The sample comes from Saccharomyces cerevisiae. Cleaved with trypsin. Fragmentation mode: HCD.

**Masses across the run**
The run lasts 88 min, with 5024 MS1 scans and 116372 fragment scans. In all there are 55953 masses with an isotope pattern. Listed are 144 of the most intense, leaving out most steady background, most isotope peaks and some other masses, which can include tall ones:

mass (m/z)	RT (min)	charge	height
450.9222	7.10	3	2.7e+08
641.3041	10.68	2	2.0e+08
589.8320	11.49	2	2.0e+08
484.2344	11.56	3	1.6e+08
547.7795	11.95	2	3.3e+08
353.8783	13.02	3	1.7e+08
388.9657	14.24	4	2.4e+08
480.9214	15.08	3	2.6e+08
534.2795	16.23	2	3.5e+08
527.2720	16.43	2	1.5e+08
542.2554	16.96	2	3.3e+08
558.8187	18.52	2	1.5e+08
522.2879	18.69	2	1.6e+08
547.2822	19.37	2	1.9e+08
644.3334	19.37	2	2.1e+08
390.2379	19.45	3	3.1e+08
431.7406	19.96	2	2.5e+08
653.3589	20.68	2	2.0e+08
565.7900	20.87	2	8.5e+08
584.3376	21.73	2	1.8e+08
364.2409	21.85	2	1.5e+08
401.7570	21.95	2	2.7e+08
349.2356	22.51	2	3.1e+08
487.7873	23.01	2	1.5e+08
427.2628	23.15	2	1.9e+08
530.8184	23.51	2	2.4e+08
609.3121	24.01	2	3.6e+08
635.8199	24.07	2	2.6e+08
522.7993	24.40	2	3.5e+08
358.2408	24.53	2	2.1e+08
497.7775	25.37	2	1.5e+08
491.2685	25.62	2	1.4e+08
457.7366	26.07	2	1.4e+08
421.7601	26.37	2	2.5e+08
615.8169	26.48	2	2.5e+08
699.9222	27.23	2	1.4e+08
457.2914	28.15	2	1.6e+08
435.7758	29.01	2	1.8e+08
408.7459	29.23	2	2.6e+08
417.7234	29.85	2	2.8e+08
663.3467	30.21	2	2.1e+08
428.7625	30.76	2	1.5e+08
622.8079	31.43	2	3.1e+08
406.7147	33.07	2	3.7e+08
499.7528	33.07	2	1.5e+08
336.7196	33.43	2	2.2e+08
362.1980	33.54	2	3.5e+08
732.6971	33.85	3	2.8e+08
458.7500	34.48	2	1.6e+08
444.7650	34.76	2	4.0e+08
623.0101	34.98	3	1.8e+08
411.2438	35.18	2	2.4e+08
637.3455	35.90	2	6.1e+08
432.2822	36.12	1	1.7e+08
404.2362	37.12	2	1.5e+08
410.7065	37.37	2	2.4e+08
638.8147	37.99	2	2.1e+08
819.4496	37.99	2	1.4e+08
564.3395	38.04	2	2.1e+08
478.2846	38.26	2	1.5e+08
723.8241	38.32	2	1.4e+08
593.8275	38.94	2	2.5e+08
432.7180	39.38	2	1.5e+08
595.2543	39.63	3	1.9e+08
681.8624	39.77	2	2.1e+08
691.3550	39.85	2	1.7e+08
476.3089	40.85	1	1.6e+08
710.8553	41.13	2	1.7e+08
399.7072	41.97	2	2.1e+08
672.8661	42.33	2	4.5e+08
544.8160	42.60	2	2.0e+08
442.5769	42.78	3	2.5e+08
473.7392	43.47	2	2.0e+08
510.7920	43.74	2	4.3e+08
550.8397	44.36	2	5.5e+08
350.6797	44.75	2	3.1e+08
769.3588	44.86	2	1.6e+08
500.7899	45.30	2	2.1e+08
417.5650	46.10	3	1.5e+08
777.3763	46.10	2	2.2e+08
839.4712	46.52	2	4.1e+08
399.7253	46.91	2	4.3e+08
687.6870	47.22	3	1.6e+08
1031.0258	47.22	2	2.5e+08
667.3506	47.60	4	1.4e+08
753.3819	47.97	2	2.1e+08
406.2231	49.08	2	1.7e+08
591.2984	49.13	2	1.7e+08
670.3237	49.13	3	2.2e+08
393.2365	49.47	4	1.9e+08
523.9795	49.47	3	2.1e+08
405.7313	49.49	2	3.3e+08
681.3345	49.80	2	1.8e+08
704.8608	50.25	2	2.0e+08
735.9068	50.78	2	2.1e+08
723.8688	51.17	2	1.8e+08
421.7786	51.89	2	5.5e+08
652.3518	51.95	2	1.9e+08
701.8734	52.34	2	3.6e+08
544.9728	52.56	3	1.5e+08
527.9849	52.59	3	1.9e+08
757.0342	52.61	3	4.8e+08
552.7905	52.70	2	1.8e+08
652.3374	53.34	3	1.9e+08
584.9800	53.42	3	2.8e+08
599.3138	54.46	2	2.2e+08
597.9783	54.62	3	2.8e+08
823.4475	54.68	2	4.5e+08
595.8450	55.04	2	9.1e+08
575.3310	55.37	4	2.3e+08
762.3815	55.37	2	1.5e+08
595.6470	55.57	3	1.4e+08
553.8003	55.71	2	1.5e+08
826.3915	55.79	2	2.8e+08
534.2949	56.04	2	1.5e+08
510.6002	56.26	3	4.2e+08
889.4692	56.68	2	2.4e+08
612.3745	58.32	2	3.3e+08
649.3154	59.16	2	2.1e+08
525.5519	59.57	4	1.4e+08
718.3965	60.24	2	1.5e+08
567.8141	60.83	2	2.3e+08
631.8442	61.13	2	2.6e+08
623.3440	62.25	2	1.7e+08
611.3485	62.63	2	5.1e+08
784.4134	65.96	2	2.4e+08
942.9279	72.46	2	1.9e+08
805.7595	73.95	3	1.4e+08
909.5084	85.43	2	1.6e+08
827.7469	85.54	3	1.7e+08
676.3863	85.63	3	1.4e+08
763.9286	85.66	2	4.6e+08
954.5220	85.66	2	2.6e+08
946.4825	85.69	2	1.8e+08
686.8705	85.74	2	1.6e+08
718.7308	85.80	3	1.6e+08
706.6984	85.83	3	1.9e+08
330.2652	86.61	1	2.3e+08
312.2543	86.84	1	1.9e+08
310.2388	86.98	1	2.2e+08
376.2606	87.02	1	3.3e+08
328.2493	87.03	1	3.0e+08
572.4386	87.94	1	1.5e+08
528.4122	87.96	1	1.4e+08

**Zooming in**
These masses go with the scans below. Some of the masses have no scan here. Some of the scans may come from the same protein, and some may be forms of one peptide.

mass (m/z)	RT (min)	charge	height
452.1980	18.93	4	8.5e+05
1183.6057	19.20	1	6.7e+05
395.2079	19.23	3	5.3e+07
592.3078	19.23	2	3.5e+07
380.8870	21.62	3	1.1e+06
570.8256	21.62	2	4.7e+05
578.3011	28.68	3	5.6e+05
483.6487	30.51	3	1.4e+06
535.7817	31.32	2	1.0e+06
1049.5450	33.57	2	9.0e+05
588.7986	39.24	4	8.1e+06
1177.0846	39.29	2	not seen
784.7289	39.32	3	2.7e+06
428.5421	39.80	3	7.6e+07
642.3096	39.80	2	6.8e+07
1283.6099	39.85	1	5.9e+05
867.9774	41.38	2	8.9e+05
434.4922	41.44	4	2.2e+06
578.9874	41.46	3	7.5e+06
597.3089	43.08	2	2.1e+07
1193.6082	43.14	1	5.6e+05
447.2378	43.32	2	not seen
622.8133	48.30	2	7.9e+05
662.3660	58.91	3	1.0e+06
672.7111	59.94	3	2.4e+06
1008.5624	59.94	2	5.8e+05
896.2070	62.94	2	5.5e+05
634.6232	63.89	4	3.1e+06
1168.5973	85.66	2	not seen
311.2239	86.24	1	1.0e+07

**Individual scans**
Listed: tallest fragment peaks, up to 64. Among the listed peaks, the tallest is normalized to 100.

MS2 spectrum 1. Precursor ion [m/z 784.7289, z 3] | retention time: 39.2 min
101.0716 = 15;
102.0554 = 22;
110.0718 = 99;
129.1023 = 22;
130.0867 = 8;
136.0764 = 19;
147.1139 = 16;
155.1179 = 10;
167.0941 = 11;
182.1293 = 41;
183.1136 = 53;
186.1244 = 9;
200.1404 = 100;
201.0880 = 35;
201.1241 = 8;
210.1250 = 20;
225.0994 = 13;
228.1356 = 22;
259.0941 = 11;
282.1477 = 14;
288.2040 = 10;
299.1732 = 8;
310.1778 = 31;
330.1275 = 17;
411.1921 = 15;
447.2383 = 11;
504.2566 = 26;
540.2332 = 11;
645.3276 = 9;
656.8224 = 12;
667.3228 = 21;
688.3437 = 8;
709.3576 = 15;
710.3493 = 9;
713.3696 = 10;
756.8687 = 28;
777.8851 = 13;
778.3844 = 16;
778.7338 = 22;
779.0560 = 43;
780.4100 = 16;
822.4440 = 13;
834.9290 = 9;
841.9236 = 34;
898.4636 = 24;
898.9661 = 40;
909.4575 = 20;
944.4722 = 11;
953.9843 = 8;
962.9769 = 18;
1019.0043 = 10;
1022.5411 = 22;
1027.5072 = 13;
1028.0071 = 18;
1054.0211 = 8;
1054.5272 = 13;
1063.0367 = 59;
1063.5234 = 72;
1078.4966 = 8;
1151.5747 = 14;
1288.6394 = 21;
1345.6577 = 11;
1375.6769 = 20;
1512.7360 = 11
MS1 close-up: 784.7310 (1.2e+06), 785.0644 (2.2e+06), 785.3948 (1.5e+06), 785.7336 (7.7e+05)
Candidates: {"QVAEELGIHSHELELYGHYK": "confident"}
Peak labels:
a(1): 101.0716
imm(E): 102.0554
imm(H): 110.0718
y(1)-H2O: 129.1023
y(1)-NH3: 130.0867
imm(Y): 136.0764
y(1): 147.1139
a(2): 200.1404
int AE: 201.0880
b(2)-H2O: 210.1250
int HS: 225.0994
b(2): 228.1356
int EE: 259.0941
b(3)-NH3: 282.1477
b(3): 299.1732
y(2): 310.1778
b(4)-NH3: 411.1921
y(3): 447.2383
y(4): 504.2566
b(5)-NH3: 540.2332
b(12)-H2O 2+: 656.8224
y(5): 667.3228
y(11) 2+: 688.3437
b(7)-H2O: 709.3576
b(13)-H2O 2+: 713.3696
y(12) 2+: 756.8687
b(14)-H2O 2+: 777.8851
b(14)-NH3 2+: 778.3844
precursor-H2O 3+: 778.7338
precursor-NH3 3+: 779.0560
y(6): 780.4100
b(8)-H2O: 822.4440
b(15)-NH3 2+: 834.9290
y(14) 2+: 841.9236
y(15) 2+: 898.4636
y(15) 2+ isotope: 898.9661
y(7): 909.4575
b(17)-H2O 2+: 944.4722
y(16)-H2O 2+: 953.9843
y(16) 2+: 962.9769
y(17)-NH3 2+: 1019.0043
y(8): 1022.5411
y(17) 2+: 1027.5072
y(17) 2+ isotope: 1028.0071
y(18)-H2O 2+: 1054.0211
y(18)-H2O 2+ isotope: 1054.5272
y(18) 2+: 1063.0367
y(9): 1151.5747
y(10): 1288.6394
y(11): 1375.6769
y(12): 1512.7360

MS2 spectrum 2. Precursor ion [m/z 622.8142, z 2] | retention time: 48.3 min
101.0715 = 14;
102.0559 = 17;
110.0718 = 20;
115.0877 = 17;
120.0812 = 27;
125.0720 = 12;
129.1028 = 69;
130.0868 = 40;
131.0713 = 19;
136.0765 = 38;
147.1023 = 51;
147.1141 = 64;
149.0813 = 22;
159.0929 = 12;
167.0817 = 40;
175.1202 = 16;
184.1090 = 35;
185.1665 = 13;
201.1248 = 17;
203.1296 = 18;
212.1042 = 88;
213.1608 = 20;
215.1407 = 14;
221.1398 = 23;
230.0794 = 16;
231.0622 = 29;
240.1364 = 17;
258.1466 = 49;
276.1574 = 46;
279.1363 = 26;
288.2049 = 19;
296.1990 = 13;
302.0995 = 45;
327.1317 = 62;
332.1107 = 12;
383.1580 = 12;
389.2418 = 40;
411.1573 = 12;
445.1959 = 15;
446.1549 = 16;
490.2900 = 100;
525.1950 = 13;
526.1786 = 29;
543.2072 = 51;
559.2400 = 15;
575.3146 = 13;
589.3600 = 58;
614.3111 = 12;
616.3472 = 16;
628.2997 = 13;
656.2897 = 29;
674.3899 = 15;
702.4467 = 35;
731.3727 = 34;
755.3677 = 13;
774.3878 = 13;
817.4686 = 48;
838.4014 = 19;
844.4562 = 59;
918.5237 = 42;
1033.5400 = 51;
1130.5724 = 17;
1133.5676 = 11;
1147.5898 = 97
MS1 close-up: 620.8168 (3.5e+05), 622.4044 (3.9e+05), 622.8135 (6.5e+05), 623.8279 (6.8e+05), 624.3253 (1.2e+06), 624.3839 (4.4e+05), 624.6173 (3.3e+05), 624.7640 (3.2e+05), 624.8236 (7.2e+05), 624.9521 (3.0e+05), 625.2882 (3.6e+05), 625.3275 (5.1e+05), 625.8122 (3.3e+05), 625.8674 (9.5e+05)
Candidates: {"DDAVIDVNDLR": "fairly confident"}
Peak labels:
y(1): 175.1202
b(2): 231.0622
y(2): 288.2049
b(3): 302.0995
b(4)-H2O: 383.1580
y(5): 616.3472
y(6): 731.3727
y(7): 844.4562

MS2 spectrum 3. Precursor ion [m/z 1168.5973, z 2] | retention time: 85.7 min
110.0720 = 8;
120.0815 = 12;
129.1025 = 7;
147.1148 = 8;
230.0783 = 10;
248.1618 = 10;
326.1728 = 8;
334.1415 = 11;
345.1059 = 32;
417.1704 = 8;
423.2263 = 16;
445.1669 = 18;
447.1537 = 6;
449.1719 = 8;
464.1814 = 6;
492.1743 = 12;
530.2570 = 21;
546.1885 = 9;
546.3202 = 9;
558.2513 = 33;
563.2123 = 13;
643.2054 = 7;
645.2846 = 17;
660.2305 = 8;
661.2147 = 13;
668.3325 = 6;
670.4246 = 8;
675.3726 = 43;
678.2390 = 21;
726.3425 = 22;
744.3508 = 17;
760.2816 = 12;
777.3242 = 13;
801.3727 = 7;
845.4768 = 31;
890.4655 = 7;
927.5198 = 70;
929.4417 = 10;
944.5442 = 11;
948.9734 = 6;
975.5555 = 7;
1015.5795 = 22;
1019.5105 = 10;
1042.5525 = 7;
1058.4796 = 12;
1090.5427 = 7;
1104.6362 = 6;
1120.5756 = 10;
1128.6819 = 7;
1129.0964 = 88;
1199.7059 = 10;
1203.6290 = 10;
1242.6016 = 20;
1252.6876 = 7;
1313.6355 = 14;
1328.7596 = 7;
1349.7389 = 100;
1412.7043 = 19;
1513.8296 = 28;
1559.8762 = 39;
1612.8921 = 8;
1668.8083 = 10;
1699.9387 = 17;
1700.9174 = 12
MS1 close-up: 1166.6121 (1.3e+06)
Candidates: {"DNDFADVPIPPIDPQELEALK": "confident"}
Peak labels:
imm(F): 120.0815
y(1)-H2O: 129.1025
y(1): 147.1148
b(2): 230.0783
int PID: 326.1728
int DFA: 334.1415
b(3): 345.1059
int PPID: 423.2263
int DFAD: 449.1719
a(4): 464.1814
b(4): 492.1743
b(5)-NH3: 546.1885
b(5): 563.2123
b(6)-H2O: 660.2305
b(6)-NH3: 661.2147
int PQELEA: 668.3325
y(12) 2+: 675.3726
b(6): 678.2390
b(7)-NH3: 760.2816
y(8): 927.5198
y(9): 1042.5525
y(11): 1252.6876
y(12): 1349.7389
y(14): 1559.8762

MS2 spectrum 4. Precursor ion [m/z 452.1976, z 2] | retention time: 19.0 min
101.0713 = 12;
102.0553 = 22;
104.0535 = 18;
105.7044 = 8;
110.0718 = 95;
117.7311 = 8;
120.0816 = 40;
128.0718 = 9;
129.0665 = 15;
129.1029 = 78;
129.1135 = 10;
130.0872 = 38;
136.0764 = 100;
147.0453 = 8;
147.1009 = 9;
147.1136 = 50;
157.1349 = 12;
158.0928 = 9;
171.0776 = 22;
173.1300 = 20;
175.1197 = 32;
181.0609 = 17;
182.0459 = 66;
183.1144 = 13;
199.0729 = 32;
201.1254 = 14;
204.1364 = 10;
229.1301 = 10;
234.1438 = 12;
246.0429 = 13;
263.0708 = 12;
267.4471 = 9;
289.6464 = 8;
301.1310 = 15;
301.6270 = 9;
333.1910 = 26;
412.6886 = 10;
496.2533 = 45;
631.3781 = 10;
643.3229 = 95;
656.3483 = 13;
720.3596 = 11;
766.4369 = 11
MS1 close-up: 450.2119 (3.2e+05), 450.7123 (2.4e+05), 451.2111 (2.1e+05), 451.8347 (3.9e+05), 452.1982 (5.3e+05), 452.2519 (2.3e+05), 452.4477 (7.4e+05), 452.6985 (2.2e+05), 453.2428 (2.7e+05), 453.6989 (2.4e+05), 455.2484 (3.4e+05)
Candidates: unidentified

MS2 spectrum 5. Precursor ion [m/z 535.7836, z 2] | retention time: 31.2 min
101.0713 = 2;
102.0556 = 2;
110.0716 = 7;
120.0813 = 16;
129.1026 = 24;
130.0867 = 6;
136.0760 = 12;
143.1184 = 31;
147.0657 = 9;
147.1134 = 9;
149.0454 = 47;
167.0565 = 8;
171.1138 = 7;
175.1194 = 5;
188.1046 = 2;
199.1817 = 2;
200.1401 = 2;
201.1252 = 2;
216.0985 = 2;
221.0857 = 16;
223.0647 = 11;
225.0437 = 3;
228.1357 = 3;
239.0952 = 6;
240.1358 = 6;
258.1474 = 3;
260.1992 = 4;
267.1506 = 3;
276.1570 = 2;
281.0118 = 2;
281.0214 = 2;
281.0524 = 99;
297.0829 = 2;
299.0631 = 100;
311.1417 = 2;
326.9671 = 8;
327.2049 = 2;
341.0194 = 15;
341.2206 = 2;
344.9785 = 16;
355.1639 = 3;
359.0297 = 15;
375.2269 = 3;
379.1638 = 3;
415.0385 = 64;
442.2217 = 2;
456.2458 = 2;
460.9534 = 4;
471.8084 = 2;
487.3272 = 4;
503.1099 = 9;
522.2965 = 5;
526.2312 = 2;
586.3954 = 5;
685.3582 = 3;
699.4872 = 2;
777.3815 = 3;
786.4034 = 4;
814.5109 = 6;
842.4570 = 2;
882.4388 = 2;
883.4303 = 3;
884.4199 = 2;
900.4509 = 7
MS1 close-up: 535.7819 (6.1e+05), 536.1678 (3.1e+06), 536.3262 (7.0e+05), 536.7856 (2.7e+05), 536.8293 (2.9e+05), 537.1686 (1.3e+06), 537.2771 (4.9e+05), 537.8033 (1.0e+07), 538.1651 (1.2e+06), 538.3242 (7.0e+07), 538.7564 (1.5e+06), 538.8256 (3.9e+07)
Candidates: {"AVNTYFVEK": "confident"}
Peak labels:
imm(E): 102.0556
imm(F): 120.0813
y(1)-H2O: 129.1026
y(1)-NH3: 130.0867
imm(Y): 136.0760
a(2): 143.1184
y(1): 147.1134
b(2): 171.1138
y(2)-H2O: 258.1474
b(3)-H2O: 267.1506
y(2): 276.1570
y(3): 375.2269
y(4): 522.2965
y(5): 685.3582
y(6): 786.4034
y(7)-H2O: 882.4388
y(7)-NH3: 883.4303
y(7): 900.4509

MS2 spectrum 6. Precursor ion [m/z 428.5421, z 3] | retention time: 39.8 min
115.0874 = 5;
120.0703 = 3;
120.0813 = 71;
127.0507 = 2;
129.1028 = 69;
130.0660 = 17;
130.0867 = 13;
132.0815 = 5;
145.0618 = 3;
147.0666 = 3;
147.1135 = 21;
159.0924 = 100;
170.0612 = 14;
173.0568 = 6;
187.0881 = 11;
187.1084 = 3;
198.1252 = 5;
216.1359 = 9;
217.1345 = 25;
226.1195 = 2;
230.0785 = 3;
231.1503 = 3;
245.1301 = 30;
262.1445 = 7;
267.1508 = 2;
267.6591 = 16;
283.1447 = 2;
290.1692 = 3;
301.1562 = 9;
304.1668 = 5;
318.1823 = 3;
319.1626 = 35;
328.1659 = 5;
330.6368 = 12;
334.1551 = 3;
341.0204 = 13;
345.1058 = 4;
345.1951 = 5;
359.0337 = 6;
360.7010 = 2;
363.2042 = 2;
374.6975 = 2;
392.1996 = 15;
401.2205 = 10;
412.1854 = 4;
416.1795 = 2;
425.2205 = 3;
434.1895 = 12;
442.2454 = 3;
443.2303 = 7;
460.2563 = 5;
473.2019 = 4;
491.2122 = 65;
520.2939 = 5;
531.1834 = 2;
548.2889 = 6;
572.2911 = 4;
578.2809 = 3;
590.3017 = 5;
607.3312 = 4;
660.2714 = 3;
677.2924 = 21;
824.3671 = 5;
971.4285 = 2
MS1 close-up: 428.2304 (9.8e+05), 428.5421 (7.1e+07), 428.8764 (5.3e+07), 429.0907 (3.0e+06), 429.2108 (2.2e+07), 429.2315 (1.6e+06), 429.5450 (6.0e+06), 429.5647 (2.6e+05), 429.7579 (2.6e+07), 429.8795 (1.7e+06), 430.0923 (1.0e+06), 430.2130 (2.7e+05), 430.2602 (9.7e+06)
Candidates: {"SKPFFWGDGDK": "confident"}
Peak labels:
imm(F): 120.0813
y(1)-H2O: 129.1028
y(1)-NH3: 130.0867
int GD-CO: 145.0618
y(1): 147.1135
imm(W): 159.0924
int GD: 173.0568
b(2)-H2O: 198.1252
b(2): 216.1359
int PF-CO: 217.1345
int GDG: 230.0785
int PF: 245.1301
y(2): 262.1445
y(3)-H2O: 301.1562
b(5) 2+: 304.1668
y(3): 319.1626
y(6)-NH3 2+: 330.6368
int FW: 334.1551
int GDGD: 345.1058
int PFF: 392.1996
y(4)-H2O: 416.1795
y(4): 434.1895
b(4)-H2O: 442.2454
b(4)-NH3: 443.2303
b(4): 460.2563
y(5)-H2O: 473.2019
y(5): 491.2122
int KPFF: 520.2939
int PFFW: 578.2809
b(5)-NH3: 590.3017
b(5): 607.3312
y(6)-NH3: 660.2714
y(6): 677.2924
y(7): 824.3671
y(8): 971.4285

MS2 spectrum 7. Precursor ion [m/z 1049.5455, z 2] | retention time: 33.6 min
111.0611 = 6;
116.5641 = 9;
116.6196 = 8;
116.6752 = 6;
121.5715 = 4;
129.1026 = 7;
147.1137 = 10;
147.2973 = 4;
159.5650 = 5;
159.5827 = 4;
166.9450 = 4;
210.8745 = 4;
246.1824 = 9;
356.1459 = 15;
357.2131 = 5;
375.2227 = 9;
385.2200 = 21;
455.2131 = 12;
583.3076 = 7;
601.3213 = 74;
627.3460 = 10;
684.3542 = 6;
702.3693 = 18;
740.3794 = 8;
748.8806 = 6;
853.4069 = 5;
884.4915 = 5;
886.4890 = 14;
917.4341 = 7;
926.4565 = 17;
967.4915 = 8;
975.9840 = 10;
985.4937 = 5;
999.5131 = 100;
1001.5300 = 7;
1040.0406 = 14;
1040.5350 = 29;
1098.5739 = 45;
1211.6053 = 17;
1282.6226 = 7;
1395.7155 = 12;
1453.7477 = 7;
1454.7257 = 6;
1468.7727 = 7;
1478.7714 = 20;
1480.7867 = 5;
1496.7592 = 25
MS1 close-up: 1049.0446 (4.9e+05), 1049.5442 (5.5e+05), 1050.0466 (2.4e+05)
Candidates: {"RLDIEKEDPDALTPEEVK via the M+1 peak": "confident"}
Peak labels:
y(1)-H2O: 129.1026
y(1): 147.1137
y(2): 246.1824
int PEE: 356.1459
y(3)-H2O: 357.2131
y(3): 375.2227
b(3): 385.2200
int PEEV: 455.2131
y(5)-H2O: 583.3076
y(5): 601.3213
b(5): 627.3460
y(6)-H2O: 684.3542
y(6): 702.3693
b(13)-NH3 2+: 740.3794
b(13) 2+: 748.8806
b(15)-NH3 2+: 853.4069
b(7): 884.4915
y(8): 886.4890
b(16)-H2O 2+: 917.4341
b(16) 2+: 926.4565
b(17)-NH3 2+: 967.4915
b(17) 2+: 975.9840
b(8): 999.5131
y(9): 1001.5300
precursor-H2O 2+: 1040.0406
precursor-NH3 2+: 1040.5350
y(10): 1098.5739
b(10): 1211.6053
b(11): 1282.6226
b(12): 1395.7155
a(13): 1468.7727
b(13)-H2O: 1478.7714
b(13): 1496.7592

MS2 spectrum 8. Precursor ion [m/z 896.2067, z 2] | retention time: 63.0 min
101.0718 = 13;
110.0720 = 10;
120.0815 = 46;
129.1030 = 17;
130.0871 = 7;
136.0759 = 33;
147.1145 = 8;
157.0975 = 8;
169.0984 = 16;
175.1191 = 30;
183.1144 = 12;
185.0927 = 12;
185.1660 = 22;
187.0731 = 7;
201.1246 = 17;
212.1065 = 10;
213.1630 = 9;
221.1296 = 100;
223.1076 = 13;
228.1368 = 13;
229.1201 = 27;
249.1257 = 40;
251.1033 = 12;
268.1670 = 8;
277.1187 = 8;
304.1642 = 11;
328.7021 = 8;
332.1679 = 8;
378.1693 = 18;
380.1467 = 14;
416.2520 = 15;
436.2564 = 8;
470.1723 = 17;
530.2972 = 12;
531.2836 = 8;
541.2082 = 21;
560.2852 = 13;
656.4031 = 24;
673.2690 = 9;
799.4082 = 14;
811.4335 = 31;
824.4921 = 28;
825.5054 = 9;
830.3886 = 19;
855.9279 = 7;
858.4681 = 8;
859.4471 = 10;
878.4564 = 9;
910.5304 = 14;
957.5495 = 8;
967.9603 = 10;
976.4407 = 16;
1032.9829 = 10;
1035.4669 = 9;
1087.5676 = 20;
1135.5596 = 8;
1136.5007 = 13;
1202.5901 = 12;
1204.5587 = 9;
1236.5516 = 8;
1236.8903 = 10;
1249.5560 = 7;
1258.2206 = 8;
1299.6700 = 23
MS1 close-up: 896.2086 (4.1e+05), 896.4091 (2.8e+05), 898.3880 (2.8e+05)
Candidates: unidentified

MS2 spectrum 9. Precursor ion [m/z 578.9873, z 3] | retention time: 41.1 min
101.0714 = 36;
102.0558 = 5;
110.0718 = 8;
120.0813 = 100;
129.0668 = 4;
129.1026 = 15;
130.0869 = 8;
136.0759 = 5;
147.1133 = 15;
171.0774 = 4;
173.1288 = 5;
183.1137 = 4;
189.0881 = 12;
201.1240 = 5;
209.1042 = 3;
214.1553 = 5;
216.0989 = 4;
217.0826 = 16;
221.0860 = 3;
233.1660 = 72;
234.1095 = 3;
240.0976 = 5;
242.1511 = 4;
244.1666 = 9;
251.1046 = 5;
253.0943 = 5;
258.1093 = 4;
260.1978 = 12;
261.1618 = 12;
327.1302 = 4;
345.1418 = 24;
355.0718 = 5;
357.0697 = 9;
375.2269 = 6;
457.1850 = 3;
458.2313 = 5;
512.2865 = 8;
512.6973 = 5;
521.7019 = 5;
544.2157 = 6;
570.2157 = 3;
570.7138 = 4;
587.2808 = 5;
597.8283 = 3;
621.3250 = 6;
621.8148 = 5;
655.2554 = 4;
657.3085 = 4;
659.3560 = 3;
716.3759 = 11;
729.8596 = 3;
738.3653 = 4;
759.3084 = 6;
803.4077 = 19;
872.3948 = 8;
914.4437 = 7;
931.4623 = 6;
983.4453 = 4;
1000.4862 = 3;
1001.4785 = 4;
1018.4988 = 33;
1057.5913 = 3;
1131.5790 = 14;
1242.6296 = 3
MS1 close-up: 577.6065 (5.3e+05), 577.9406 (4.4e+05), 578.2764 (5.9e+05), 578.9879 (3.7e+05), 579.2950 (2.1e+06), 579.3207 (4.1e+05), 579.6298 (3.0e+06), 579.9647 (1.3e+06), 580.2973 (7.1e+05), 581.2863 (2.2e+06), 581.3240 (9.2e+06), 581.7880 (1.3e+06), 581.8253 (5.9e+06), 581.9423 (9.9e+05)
Candidates: {"GAVELAHAVVDATKEPK": "fairly confident"}
Peak labels:
a(2): 101.0714
imm(E): 102.0558
imm(H): 110.0718
b(2): 129.0668
y(1)-H2O: 129.1026
y(1)-NH3: 130.0869
y(1): 147.1133
y(4)-H2O 2+: 242.1511
y(2): 244.1666
y(11) 2+: 597.8283
y(10): 1057.5913

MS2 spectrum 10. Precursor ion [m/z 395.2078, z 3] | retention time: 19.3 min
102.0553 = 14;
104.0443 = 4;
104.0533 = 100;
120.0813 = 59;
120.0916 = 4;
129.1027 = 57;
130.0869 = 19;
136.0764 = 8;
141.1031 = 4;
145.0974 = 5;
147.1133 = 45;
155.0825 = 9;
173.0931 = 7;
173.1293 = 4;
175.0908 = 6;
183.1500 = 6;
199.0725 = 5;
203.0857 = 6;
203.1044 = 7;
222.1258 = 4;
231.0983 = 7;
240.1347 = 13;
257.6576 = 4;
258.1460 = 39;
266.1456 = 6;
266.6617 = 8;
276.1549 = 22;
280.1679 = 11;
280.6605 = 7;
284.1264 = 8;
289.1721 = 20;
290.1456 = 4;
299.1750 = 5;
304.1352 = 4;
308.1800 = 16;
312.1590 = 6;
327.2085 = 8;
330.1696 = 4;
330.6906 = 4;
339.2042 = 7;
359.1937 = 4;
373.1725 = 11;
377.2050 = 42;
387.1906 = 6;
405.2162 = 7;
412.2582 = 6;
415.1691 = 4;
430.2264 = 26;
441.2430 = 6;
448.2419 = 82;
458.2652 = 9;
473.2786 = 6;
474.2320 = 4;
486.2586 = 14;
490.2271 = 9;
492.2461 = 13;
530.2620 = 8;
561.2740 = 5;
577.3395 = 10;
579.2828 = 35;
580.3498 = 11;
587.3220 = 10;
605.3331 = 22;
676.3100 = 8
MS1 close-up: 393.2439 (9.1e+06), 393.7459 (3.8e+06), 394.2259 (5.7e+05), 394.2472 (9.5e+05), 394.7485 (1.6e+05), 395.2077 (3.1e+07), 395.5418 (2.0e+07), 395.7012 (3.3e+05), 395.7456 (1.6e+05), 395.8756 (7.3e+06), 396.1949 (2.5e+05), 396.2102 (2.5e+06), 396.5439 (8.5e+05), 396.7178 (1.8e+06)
Candidates: {"FKESLMATEK": "confident"}
Peak labels:
imm(E): 102.0553
imm(M): 104.0533
imm(F): 120.0813
y(1)-H2O: 129.1027
y(1)-NH3: 130.0869
int AT-CO: 145.0974
y(1): 147.1133
int AT-H2O: 155.0825
int AT: 173.0931
int MA-CO: 175.0908
int MA: 203.0857
int TE-CO: 203.1044
int TE: 231.0983
y(2)-H2O: 258.1460
y(2): 276.1549
y(5) 2+: 290.1456
int MAT: 304.1352
int ESL-H2O: 312.1590
int ESL: 330.1696
y(3)-H2O: 359.1937
y(3): 377.2050
b(3): 405.2162
y(4)-H2O: 430.2264
y(4): 448.2419
int KESL: 458.2652
b(4)-H2O: 474.2320
b(4): 492.2461
y(5)-H2O: 561.2740
a(5): 577.3395
y(5): 579.2828
b(5)-H2O: 587.3220
b(5): 605.3331

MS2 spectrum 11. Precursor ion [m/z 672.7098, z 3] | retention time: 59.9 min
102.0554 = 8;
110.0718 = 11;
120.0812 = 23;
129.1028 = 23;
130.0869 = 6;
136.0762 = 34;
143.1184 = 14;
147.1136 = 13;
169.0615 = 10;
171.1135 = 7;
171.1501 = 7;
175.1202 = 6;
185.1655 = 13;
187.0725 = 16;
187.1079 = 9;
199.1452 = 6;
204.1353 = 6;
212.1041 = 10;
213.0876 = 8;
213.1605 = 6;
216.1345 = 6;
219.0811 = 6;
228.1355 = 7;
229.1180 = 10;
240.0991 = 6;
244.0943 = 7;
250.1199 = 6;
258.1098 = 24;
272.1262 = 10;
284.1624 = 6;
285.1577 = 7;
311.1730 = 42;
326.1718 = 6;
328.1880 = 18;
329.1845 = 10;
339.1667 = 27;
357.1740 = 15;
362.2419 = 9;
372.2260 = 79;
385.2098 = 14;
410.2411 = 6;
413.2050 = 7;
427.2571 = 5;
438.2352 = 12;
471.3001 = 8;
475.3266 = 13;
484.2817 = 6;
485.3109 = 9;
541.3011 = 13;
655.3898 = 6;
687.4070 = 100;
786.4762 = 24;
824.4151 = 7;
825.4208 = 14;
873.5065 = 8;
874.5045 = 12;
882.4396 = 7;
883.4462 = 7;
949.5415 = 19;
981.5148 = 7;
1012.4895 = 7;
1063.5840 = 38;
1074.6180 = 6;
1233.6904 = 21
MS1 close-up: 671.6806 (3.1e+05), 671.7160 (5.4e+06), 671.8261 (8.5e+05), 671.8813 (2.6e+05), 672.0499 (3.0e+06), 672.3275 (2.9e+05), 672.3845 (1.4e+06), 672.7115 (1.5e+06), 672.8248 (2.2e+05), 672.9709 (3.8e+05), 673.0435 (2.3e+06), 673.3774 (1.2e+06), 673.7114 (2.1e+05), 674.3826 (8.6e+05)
Candidates: {"EGAVVIDVGINYVPDISKK": "confident"}
Peak labels:
a(1): 102.0554
y(1)-H2O: 129.1028
y(1)-NH3: 130.0869
imm(Y): 136.0762
int AV-CO: 143.1184
y(1): 147.1136
b(2)-H2O: 169.0615
int AV: 171.1135
int VV-CO: 171.1501
int VI-CO: 185.1655
b(2): 187.0725
int VV: 199.1452
int PD: 213.0876
int VI: 213.1605
int SK: 216.1345
int IN: 228.1355
int ID: 229.1180
b(3)-H2O: 240.0991
b(3): 258.1098
int DVG: 272.1262
int GIN: 285.1577
int PDI: 326.1718
int VID: 328.1880
b(4)-H2O: 339.1667
y(3): 362.2419
int IDVG: 385.2098
int PDIS: 413.2050
int VVID: 427.2571
b(5)-H2O: 438.2352
y(4): 475.3266
int PDISK: 541.3011
y(6): 687.4070
y(7): 786.4762
y(8): 949.5415
y(9): 1063.5840
y(11): 1233.6904

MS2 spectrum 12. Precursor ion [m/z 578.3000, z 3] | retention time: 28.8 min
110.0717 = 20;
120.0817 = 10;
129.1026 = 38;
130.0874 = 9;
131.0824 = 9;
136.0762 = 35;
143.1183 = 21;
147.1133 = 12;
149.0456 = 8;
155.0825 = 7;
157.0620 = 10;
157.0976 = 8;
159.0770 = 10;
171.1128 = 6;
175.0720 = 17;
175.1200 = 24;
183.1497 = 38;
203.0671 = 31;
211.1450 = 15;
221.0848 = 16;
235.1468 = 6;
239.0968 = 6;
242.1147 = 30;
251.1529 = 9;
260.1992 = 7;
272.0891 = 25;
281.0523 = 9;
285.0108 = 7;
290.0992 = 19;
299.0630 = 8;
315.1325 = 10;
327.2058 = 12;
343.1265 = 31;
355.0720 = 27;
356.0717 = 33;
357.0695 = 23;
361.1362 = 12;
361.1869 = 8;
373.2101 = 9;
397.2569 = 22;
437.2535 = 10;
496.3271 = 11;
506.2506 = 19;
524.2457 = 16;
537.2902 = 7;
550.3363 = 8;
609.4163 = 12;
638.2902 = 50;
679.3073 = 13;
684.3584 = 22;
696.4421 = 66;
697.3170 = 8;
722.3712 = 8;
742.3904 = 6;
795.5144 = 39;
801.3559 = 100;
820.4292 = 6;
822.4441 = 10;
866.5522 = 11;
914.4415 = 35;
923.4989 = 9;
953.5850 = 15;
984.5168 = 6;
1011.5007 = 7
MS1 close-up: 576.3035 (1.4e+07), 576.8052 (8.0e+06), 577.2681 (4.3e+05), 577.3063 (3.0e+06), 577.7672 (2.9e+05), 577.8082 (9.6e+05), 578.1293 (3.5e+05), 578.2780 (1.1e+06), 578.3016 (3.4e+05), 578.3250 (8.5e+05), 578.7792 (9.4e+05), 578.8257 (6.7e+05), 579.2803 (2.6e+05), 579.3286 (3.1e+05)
Candidates: {"HLDETTITN(deam)AVDFKK": "leaning"}
Peak labels:
imm(H): 110.0717
imm(F): 120.0817
y(1)-H2O: 129.1026
y(1)-NH3: 130.0874
y(1): 147.1133
b(2): 251.1529
b(6)-H2O: 679.3073
y(12) 2+: 684.3584
b(6): 697.3170
y(7): 822.4441
y(8): 923.4989

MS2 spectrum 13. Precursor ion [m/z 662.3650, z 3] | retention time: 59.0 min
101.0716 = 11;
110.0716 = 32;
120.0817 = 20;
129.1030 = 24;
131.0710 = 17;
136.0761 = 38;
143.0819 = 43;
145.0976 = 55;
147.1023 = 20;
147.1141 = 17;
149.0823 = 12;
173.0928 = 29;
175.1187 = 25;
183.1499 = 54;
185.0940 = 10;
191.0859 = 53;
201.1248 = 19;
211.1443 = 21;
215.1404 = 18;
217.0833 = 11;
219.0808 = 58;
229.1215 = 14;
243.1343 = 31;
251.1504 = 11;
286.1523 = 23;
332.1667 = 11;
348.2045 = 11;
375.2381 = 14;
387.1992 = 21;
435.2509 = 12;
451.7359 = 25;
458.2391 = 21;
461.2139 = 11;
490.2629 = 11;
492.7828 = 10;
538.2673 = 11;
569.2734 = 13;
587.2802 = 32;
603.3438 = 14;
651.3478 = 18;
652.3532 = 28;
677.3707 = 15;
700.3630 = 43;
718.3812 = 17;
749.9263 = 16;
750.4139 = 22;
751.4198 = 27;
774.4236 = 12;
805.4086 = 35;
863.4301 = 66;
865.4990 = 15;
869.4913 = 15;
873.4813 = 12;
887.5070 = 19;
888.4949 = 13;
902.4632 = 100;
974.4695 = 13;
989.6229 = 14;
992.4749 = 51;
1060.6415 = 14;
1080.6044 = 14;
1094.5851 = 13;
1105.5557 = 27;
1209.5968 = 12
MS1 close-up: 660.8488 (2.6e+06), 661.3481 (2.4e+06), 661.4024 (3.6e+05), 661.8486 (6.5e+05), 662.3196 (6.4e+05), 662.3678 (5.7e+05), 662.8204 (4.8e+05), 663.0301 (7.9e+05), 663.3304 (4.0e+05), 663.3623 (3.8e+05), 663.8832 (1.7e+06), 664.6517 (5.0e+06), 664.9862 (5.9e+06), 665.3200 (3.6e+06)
Candidates: {"PLPLHLESPVPSDIDISR": "confident"}
Peak labels:
imm(H): 110.0716
y(1): 175.1187
a(2): 183.1499
b(2): 211.1443
int PLH: 348.2045
y(3): 375.2381
b(8)-H2O 2+: 435.2509
y(8) 2+: 451.7359
y(4): 490.2629
b(9) 2+: 492.7828
y(5): 603.3438
int PLHLES: 677.3707
y(6)-H2O: 700.3630
y(6): 718.3812
y(7): 805.4086
b(8)-H2O: 869.4913
b(8): 887.5070
y(8): 902.4632

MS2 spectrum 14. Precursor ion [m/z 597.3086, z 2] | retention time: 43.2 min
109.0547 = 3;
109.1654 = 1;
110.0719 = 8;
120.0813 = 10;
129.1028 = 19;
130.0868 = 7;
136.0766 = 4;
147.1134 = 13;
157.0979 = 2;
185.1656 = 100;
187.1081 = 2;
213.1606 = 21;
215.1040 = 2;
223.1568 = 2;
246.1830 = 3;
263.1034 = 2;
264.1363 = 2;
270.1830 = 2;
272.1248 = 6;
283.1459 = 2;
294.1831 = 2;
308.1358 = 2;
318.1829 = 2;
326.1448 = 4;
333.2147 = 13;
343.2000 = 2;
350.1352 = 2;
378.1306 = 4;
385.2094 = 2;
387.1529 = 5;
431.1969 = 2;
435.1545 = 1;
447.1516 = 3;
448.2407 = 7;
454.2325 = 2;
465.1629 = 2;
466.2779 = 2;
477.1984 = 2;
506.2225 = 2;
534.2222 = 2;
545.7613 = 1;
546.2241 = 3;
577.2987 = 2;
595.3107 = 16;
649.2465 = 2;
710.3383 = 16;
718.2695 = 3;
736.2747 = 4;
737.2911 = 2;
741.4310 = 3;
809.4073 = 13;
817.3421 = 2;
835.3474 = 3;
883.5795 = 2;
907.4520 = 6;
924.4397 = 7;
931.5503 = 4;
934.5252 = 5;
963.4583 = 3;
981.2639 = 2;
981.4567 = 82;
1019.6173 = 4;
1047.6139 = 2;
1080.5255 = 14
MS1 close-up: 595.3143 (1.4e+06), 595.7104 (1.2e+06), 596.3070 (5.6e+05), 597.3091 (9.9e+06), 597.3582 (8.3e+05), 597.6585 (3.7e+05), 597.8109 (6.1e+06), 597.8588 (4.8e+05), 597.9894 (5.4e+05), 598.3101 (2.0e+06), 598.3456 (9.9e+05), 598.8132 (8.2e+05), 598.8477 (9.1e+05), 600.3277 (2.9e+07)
Candidates: {"LVGDVDFDSVK": "confident"}
Peak labels:
imm(F): 120.0813
y(1)-H2O: 129.1028
y(1)-NH3: 130.0868
y(1): 147.1134
int VG: 157.0979
a(2): 185.1656
int SV: 187.1081
b(2): 213.1606
int DV: 215.1040
y(2): 246.1830
int DF: 263.1034
b(3): 270.1830
int VGD: 272.1248
y(3): 333.2147
int FDS: 350.1352
int DFD: 378.1306
b(4): 385.2094
int GDVD: 387.1529
y(4): 448.2407
int DFDS: 465.1629
int DVDF: 477.1984
y(5)-H2O: 577.2987
y(5): 595.3107
y(6): 710.3383
y(7): 809.4073
y(8): 924.4397
y(9): 981.4567
y(10): 1080.5255

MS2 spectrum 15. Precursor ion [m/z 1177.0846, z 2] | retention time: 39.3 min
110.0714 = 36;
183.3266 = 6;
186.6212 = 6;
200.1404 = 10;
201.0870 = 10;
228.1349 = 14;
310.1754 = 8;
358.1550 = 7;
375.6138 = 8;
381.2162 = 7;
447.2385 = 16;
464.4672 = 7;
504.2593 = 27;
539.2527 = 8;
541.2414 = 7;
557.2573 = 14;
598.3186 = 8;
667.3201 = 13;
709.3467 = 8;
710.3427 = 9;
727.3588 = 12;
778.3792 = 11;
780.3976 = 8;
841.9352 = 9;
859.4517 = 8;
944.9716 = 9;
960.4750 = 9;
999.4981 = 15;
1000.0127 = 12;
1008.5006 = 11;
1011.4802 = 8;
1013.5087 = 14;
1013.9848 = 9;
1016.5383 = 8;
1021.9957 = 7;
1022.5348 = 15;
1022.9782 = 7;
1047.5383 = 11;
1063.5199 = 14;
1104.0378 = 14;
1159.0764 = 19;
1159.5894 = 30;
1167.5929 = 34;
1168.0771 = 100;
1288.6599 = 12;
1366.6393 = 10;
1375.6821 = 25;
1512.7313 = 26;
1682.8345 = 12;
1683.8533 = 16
Candidates: {"QVAEELGIHSHELELYGHYK via the M+1 peak": "fairly confident"}
Peak labels:
imm(H): 110.0714
a(2): 200.1404
int AE: 201.0870
b(2): 228.1349
y(2): 310.1754
int YGH: 358.1550
y(3): 447.2385
y(4): 504.2593
b(5)-H2O: 539.2527
b(5): 557.2573
y(5): 667.3201
b(7)-H2O: 709.3467
b(7)-NH3: 710.3427
b(7): 727.3588
b(14)-NH3 2+: 778.3792
y(6): 780.3976
b(17)-NH3 2+: 944.9716
b(9)-NH3: 960.4750
b(18) 2+: 1021.9957
y(8): 1022.5348
y(19)-NH3 2+: 1104.0378
precursor-H2O 2+: 1167.5929
precursor-NH3 2+: 1168.0771
y(11): 1375.6821
y(12): 1512.7313
y(14): 1682.8345

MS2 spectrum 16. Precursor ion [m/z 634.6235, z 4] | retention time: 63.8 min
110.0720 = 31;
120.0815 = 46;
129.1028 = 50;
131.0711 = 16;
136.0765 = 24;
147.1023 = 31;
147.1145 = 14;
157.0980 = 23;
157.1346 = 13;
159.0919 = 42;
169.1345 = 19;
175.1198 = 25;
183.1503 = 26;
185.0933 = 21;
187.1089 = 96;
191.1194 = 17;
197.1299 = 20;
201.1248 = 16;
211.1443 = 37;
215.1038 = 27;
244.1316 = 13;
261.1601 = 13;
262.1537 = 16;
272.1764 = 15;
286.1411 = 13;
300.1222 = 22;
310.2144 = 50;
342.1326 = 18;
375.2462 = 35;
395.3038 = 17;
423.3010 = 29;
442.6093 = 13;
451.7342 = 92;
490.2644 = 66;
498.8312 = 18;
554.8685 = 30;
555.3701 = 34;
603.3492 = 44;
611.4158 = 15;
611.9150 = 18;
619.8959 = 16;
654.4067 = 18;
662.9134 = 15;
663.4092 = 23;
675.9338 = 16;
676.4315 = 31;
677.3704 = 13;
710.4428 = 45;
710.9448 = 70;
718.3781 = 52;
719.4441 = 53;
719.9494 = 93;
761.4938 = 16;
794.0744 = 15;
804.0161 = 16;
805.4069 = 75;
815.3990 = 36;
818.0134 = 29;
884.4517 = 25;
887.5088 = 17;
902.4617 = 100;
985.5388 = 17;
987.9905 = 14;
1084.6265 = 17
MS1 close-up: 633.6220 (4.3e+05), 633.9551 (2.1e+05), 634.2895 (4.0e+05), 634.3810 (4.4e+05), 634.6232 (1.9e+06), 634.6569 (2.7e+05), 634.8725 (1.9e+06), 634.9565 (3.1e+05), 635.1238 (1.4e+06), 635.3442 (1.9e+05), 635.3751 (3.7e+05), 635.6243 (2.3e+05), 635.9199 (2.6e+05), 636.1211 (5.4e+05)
Compared with scan 13, the neutral mass is about 550.39 Da heavier. Recurring here: scan 13's y(1), y(4), y(5), y(6), y(7), y(8) and y(8) 2+.
Candidates: {"LPVIKPLPLHLESPVPSDIDISR": "confident"}
Peak labels:
imm(H): 110.0720
int SP-CO: 157.0980
int PV-CO: 169.1345
y(1): 175.1198
a(2): 183.1503
int SP: 185.0933
int PV: 197.1299
int IS: 201.1248
b(2): 211.1443
y(2): 262.1537
int PSD: 300.1222
b(3): 310.2144
a(4): 395.3038
b(4): 423.3010
y(8) 2+: 451.7342
y(4): 490.2644
b(10) 2+: 554.8685
b(10) 2+ isotope: 555.3701
y(5): 603.3492
b(11) 2+: 611.4158
b(11) 2+ isotope: 611.9150
b(12) 2+: 675.9338
b(13)-H2O 2+: 710.4428
b(13)-NH3 2+: 710.9448
y(6): 718.3781
b(13) 2+: 719.4441
b(13) 2+ isotope: 719.9494
y(7): 805.4069
y(8)-H2O: 884.4517
y(8): 902.4617

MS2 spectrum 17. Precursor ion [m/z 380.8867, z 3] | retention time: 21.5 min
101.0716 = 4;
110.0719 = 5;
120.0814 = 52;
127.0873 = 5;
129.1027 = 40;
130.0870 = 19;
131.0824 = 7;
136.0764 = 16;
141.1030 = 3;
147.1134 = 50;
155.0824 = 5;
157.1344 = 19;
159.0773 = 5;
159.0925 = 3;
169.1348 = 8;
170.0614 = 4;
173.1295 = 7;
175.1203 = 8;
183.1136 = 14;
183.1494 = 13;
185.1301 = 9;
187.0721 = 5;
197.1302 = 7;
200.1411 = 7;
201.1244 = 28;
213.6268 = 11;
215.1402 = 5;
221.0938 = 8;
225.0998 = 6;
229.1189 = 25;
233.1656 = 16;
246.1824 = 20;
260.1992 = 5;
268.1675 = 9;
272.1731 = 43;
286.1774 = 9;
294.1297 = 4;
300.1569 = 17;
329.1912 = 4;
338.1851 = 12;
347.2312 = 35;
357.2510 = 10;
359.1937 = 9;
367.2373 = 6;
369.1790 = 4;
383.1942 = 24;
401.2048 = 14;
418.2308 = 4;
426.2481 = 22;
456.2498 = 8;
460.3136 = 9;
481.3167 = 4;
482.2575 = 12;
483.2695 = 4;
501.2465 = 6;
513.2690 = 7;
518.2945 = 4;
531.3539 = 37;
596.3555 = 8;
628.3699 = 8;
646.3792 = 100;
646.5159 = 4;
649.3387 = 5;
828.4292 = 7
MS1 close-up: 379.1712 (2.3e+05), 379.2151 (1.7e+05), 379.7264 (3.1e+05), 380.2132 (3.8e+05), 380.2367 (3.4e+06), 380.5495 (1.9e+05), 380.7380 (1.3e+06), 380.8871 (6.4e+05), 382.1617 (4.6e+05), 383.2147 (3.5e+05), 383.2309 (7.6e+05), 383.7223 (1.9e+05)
Candidates: {"ALKPAFGPPDK": "confident"}
Peak labels:
imm(F): 120.0814
y(1)-H2O: 129.1027
y(1)-NH3: 130.0870
y(1): 147.1134
a(2): 157.1344
b(2): 185.1301
b(4)-NH3 2+: 197.1302
y(3): 359.1937
y(4): 456.2498
b(5): 481.3167
y(5): 513.2690
y(8): 828.4292

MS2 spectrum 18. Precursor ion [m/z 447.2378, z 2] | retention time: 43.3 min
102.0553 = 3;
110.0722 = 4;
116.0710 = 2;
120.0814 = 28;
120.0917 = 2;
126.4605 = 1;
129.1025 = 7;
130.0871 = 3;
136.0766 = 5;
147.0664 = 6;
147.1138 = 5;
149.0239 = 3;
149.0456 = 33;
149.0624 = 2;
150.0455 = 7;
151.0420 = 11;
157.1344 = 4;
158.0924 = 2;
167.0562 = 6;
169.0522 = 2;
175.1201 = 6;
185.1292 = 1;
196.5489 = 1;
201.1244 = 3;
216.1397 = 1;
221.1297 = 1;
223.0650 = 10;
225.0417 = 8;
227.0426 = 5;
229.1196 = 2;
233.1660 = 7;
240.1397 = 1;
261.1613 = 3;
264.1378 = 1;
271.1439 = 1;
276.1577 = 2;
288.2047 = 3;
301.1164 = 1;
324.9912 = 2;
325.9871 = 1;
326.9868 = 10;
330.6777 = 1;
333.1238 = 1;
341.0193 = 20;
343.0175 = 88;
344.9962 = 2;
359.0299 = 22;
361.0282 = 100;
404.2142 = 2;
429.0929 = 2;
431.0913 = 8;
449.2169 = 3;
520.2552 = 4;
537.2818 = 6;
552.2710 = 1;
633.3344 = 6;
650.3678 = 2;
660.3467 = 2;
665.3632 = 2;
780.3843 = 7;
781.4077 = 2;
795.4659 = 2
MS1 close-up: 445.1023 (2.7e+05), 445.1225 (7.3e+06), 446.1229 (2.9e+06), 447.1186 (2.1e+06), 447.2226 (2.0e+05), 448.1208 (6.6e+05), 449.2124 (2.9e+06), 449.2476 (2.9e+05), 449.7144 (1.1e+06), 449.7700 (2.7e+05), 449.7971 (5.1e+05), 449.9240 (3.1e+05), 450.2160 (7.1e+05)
Candidates: {"IDLFEEK": "fairly confident"}
Peak labels:
imm(E): 102.0553
imm(F): 120.0814
y(1)-H2O: 129.1025
y(1)-NH3: 130.0871
y(1): 147.1138
a(2): 201.1244
b(2): 229.1196
y(2): 276.1577
y(4): 552.2710
y(6): 780.3843

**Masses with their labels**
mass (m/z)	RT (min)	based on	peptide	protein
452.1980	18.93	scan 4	unknown	-
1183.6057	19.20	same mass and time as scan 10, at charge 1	FKESLMATEK	COX13
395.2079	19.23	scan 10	FKESLMATEK	COX13
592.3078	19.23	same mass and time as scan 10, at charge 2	FKESLMATEK	COX13
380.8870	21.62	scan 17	ALKPAFGPPDK	COX13
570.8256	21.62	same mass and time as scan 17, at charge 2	ALKPAFGPPDK	COX13
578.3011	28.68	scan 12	HLDETTITN(deam)AVDFKK (uncertain)	MIS1, if the peptide is right
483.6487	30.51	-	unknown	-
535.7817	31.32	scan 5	AVNTYFVEK	COX13
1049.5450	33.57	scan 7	RLDIEKEDPDALTPEEVK via the M+1 peak	MIS1
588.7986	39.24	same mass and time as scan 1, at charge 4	QVAEELGIHSHELELYGHYK	MIS1
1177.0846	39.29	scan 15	QVAEELGIHSHELELYGHYK via the M+1 peak	MIS1
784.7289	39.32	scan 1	QVAEELGIHSHELELYGHYK	MIS1
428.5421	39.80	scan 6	SKPFFWGDGDK	COX13
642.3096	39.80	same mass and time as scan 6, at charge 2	SKPFFWGDGDK	COX13
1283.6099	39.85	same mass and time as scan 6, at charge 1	SKPFFWGDGDK	COX13
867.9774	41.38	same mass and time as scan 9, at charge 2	GAVELAHAVVDATKEPK	MIS1
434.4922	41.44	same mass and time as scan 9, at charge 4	GAVELAHAVVDATKEPK	MIS1
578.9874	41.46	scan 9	GAVELAHAVVDATKEPK	MIS1
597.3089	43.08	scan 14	LVGDVDFDSVK	MIS1
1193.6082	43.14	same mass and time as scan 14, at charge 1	LVGDVDFDSVK	MIS1
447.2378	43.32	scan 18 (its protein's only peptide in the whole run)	IDLFEEK	GPA1 (rests on one peptide)
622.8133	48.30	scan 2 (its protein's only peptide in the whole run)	DDAVIDVNDLR	SPC3 (rests on one peptide)
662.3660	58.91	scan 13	PLPLHLESPVPSDIDISR	MIS1
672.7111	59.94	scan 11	EGAVVIDVGINYVPDISKK	MIS1
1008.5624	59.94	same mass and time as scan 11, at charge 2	EGAVVIDVGINYVPDISKK	MIS1
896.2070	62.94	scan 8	unknown	-
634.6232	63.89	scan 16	LPVIKPLPLHLESPVPSDIDISR	MIS1
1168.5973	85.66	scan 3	DNDFADVPIPPIDPQELEALK	COA3
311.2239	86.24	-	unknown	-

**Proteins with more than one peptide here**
- Scans 1, 7, 9, 11, 13, 14, 15 and 16: 7 peptides of C-1-tetrahydrofolate synthase, mitochondrial (MIS1, P09440). These scans cover residues 258-276, 281-291, 330-352, 361-380, 528-545 and 835-851 of its 975 residues. Scan 12 may belong here too.
- Scans 5, 6, 10 and 17: 4 peptides of Cytochrome c oxidase subunit 13, mitochondrial (COX13, P32799). These scans cover residues 17-27, 33-42, 67-75 and 103-113 of its 129 residues.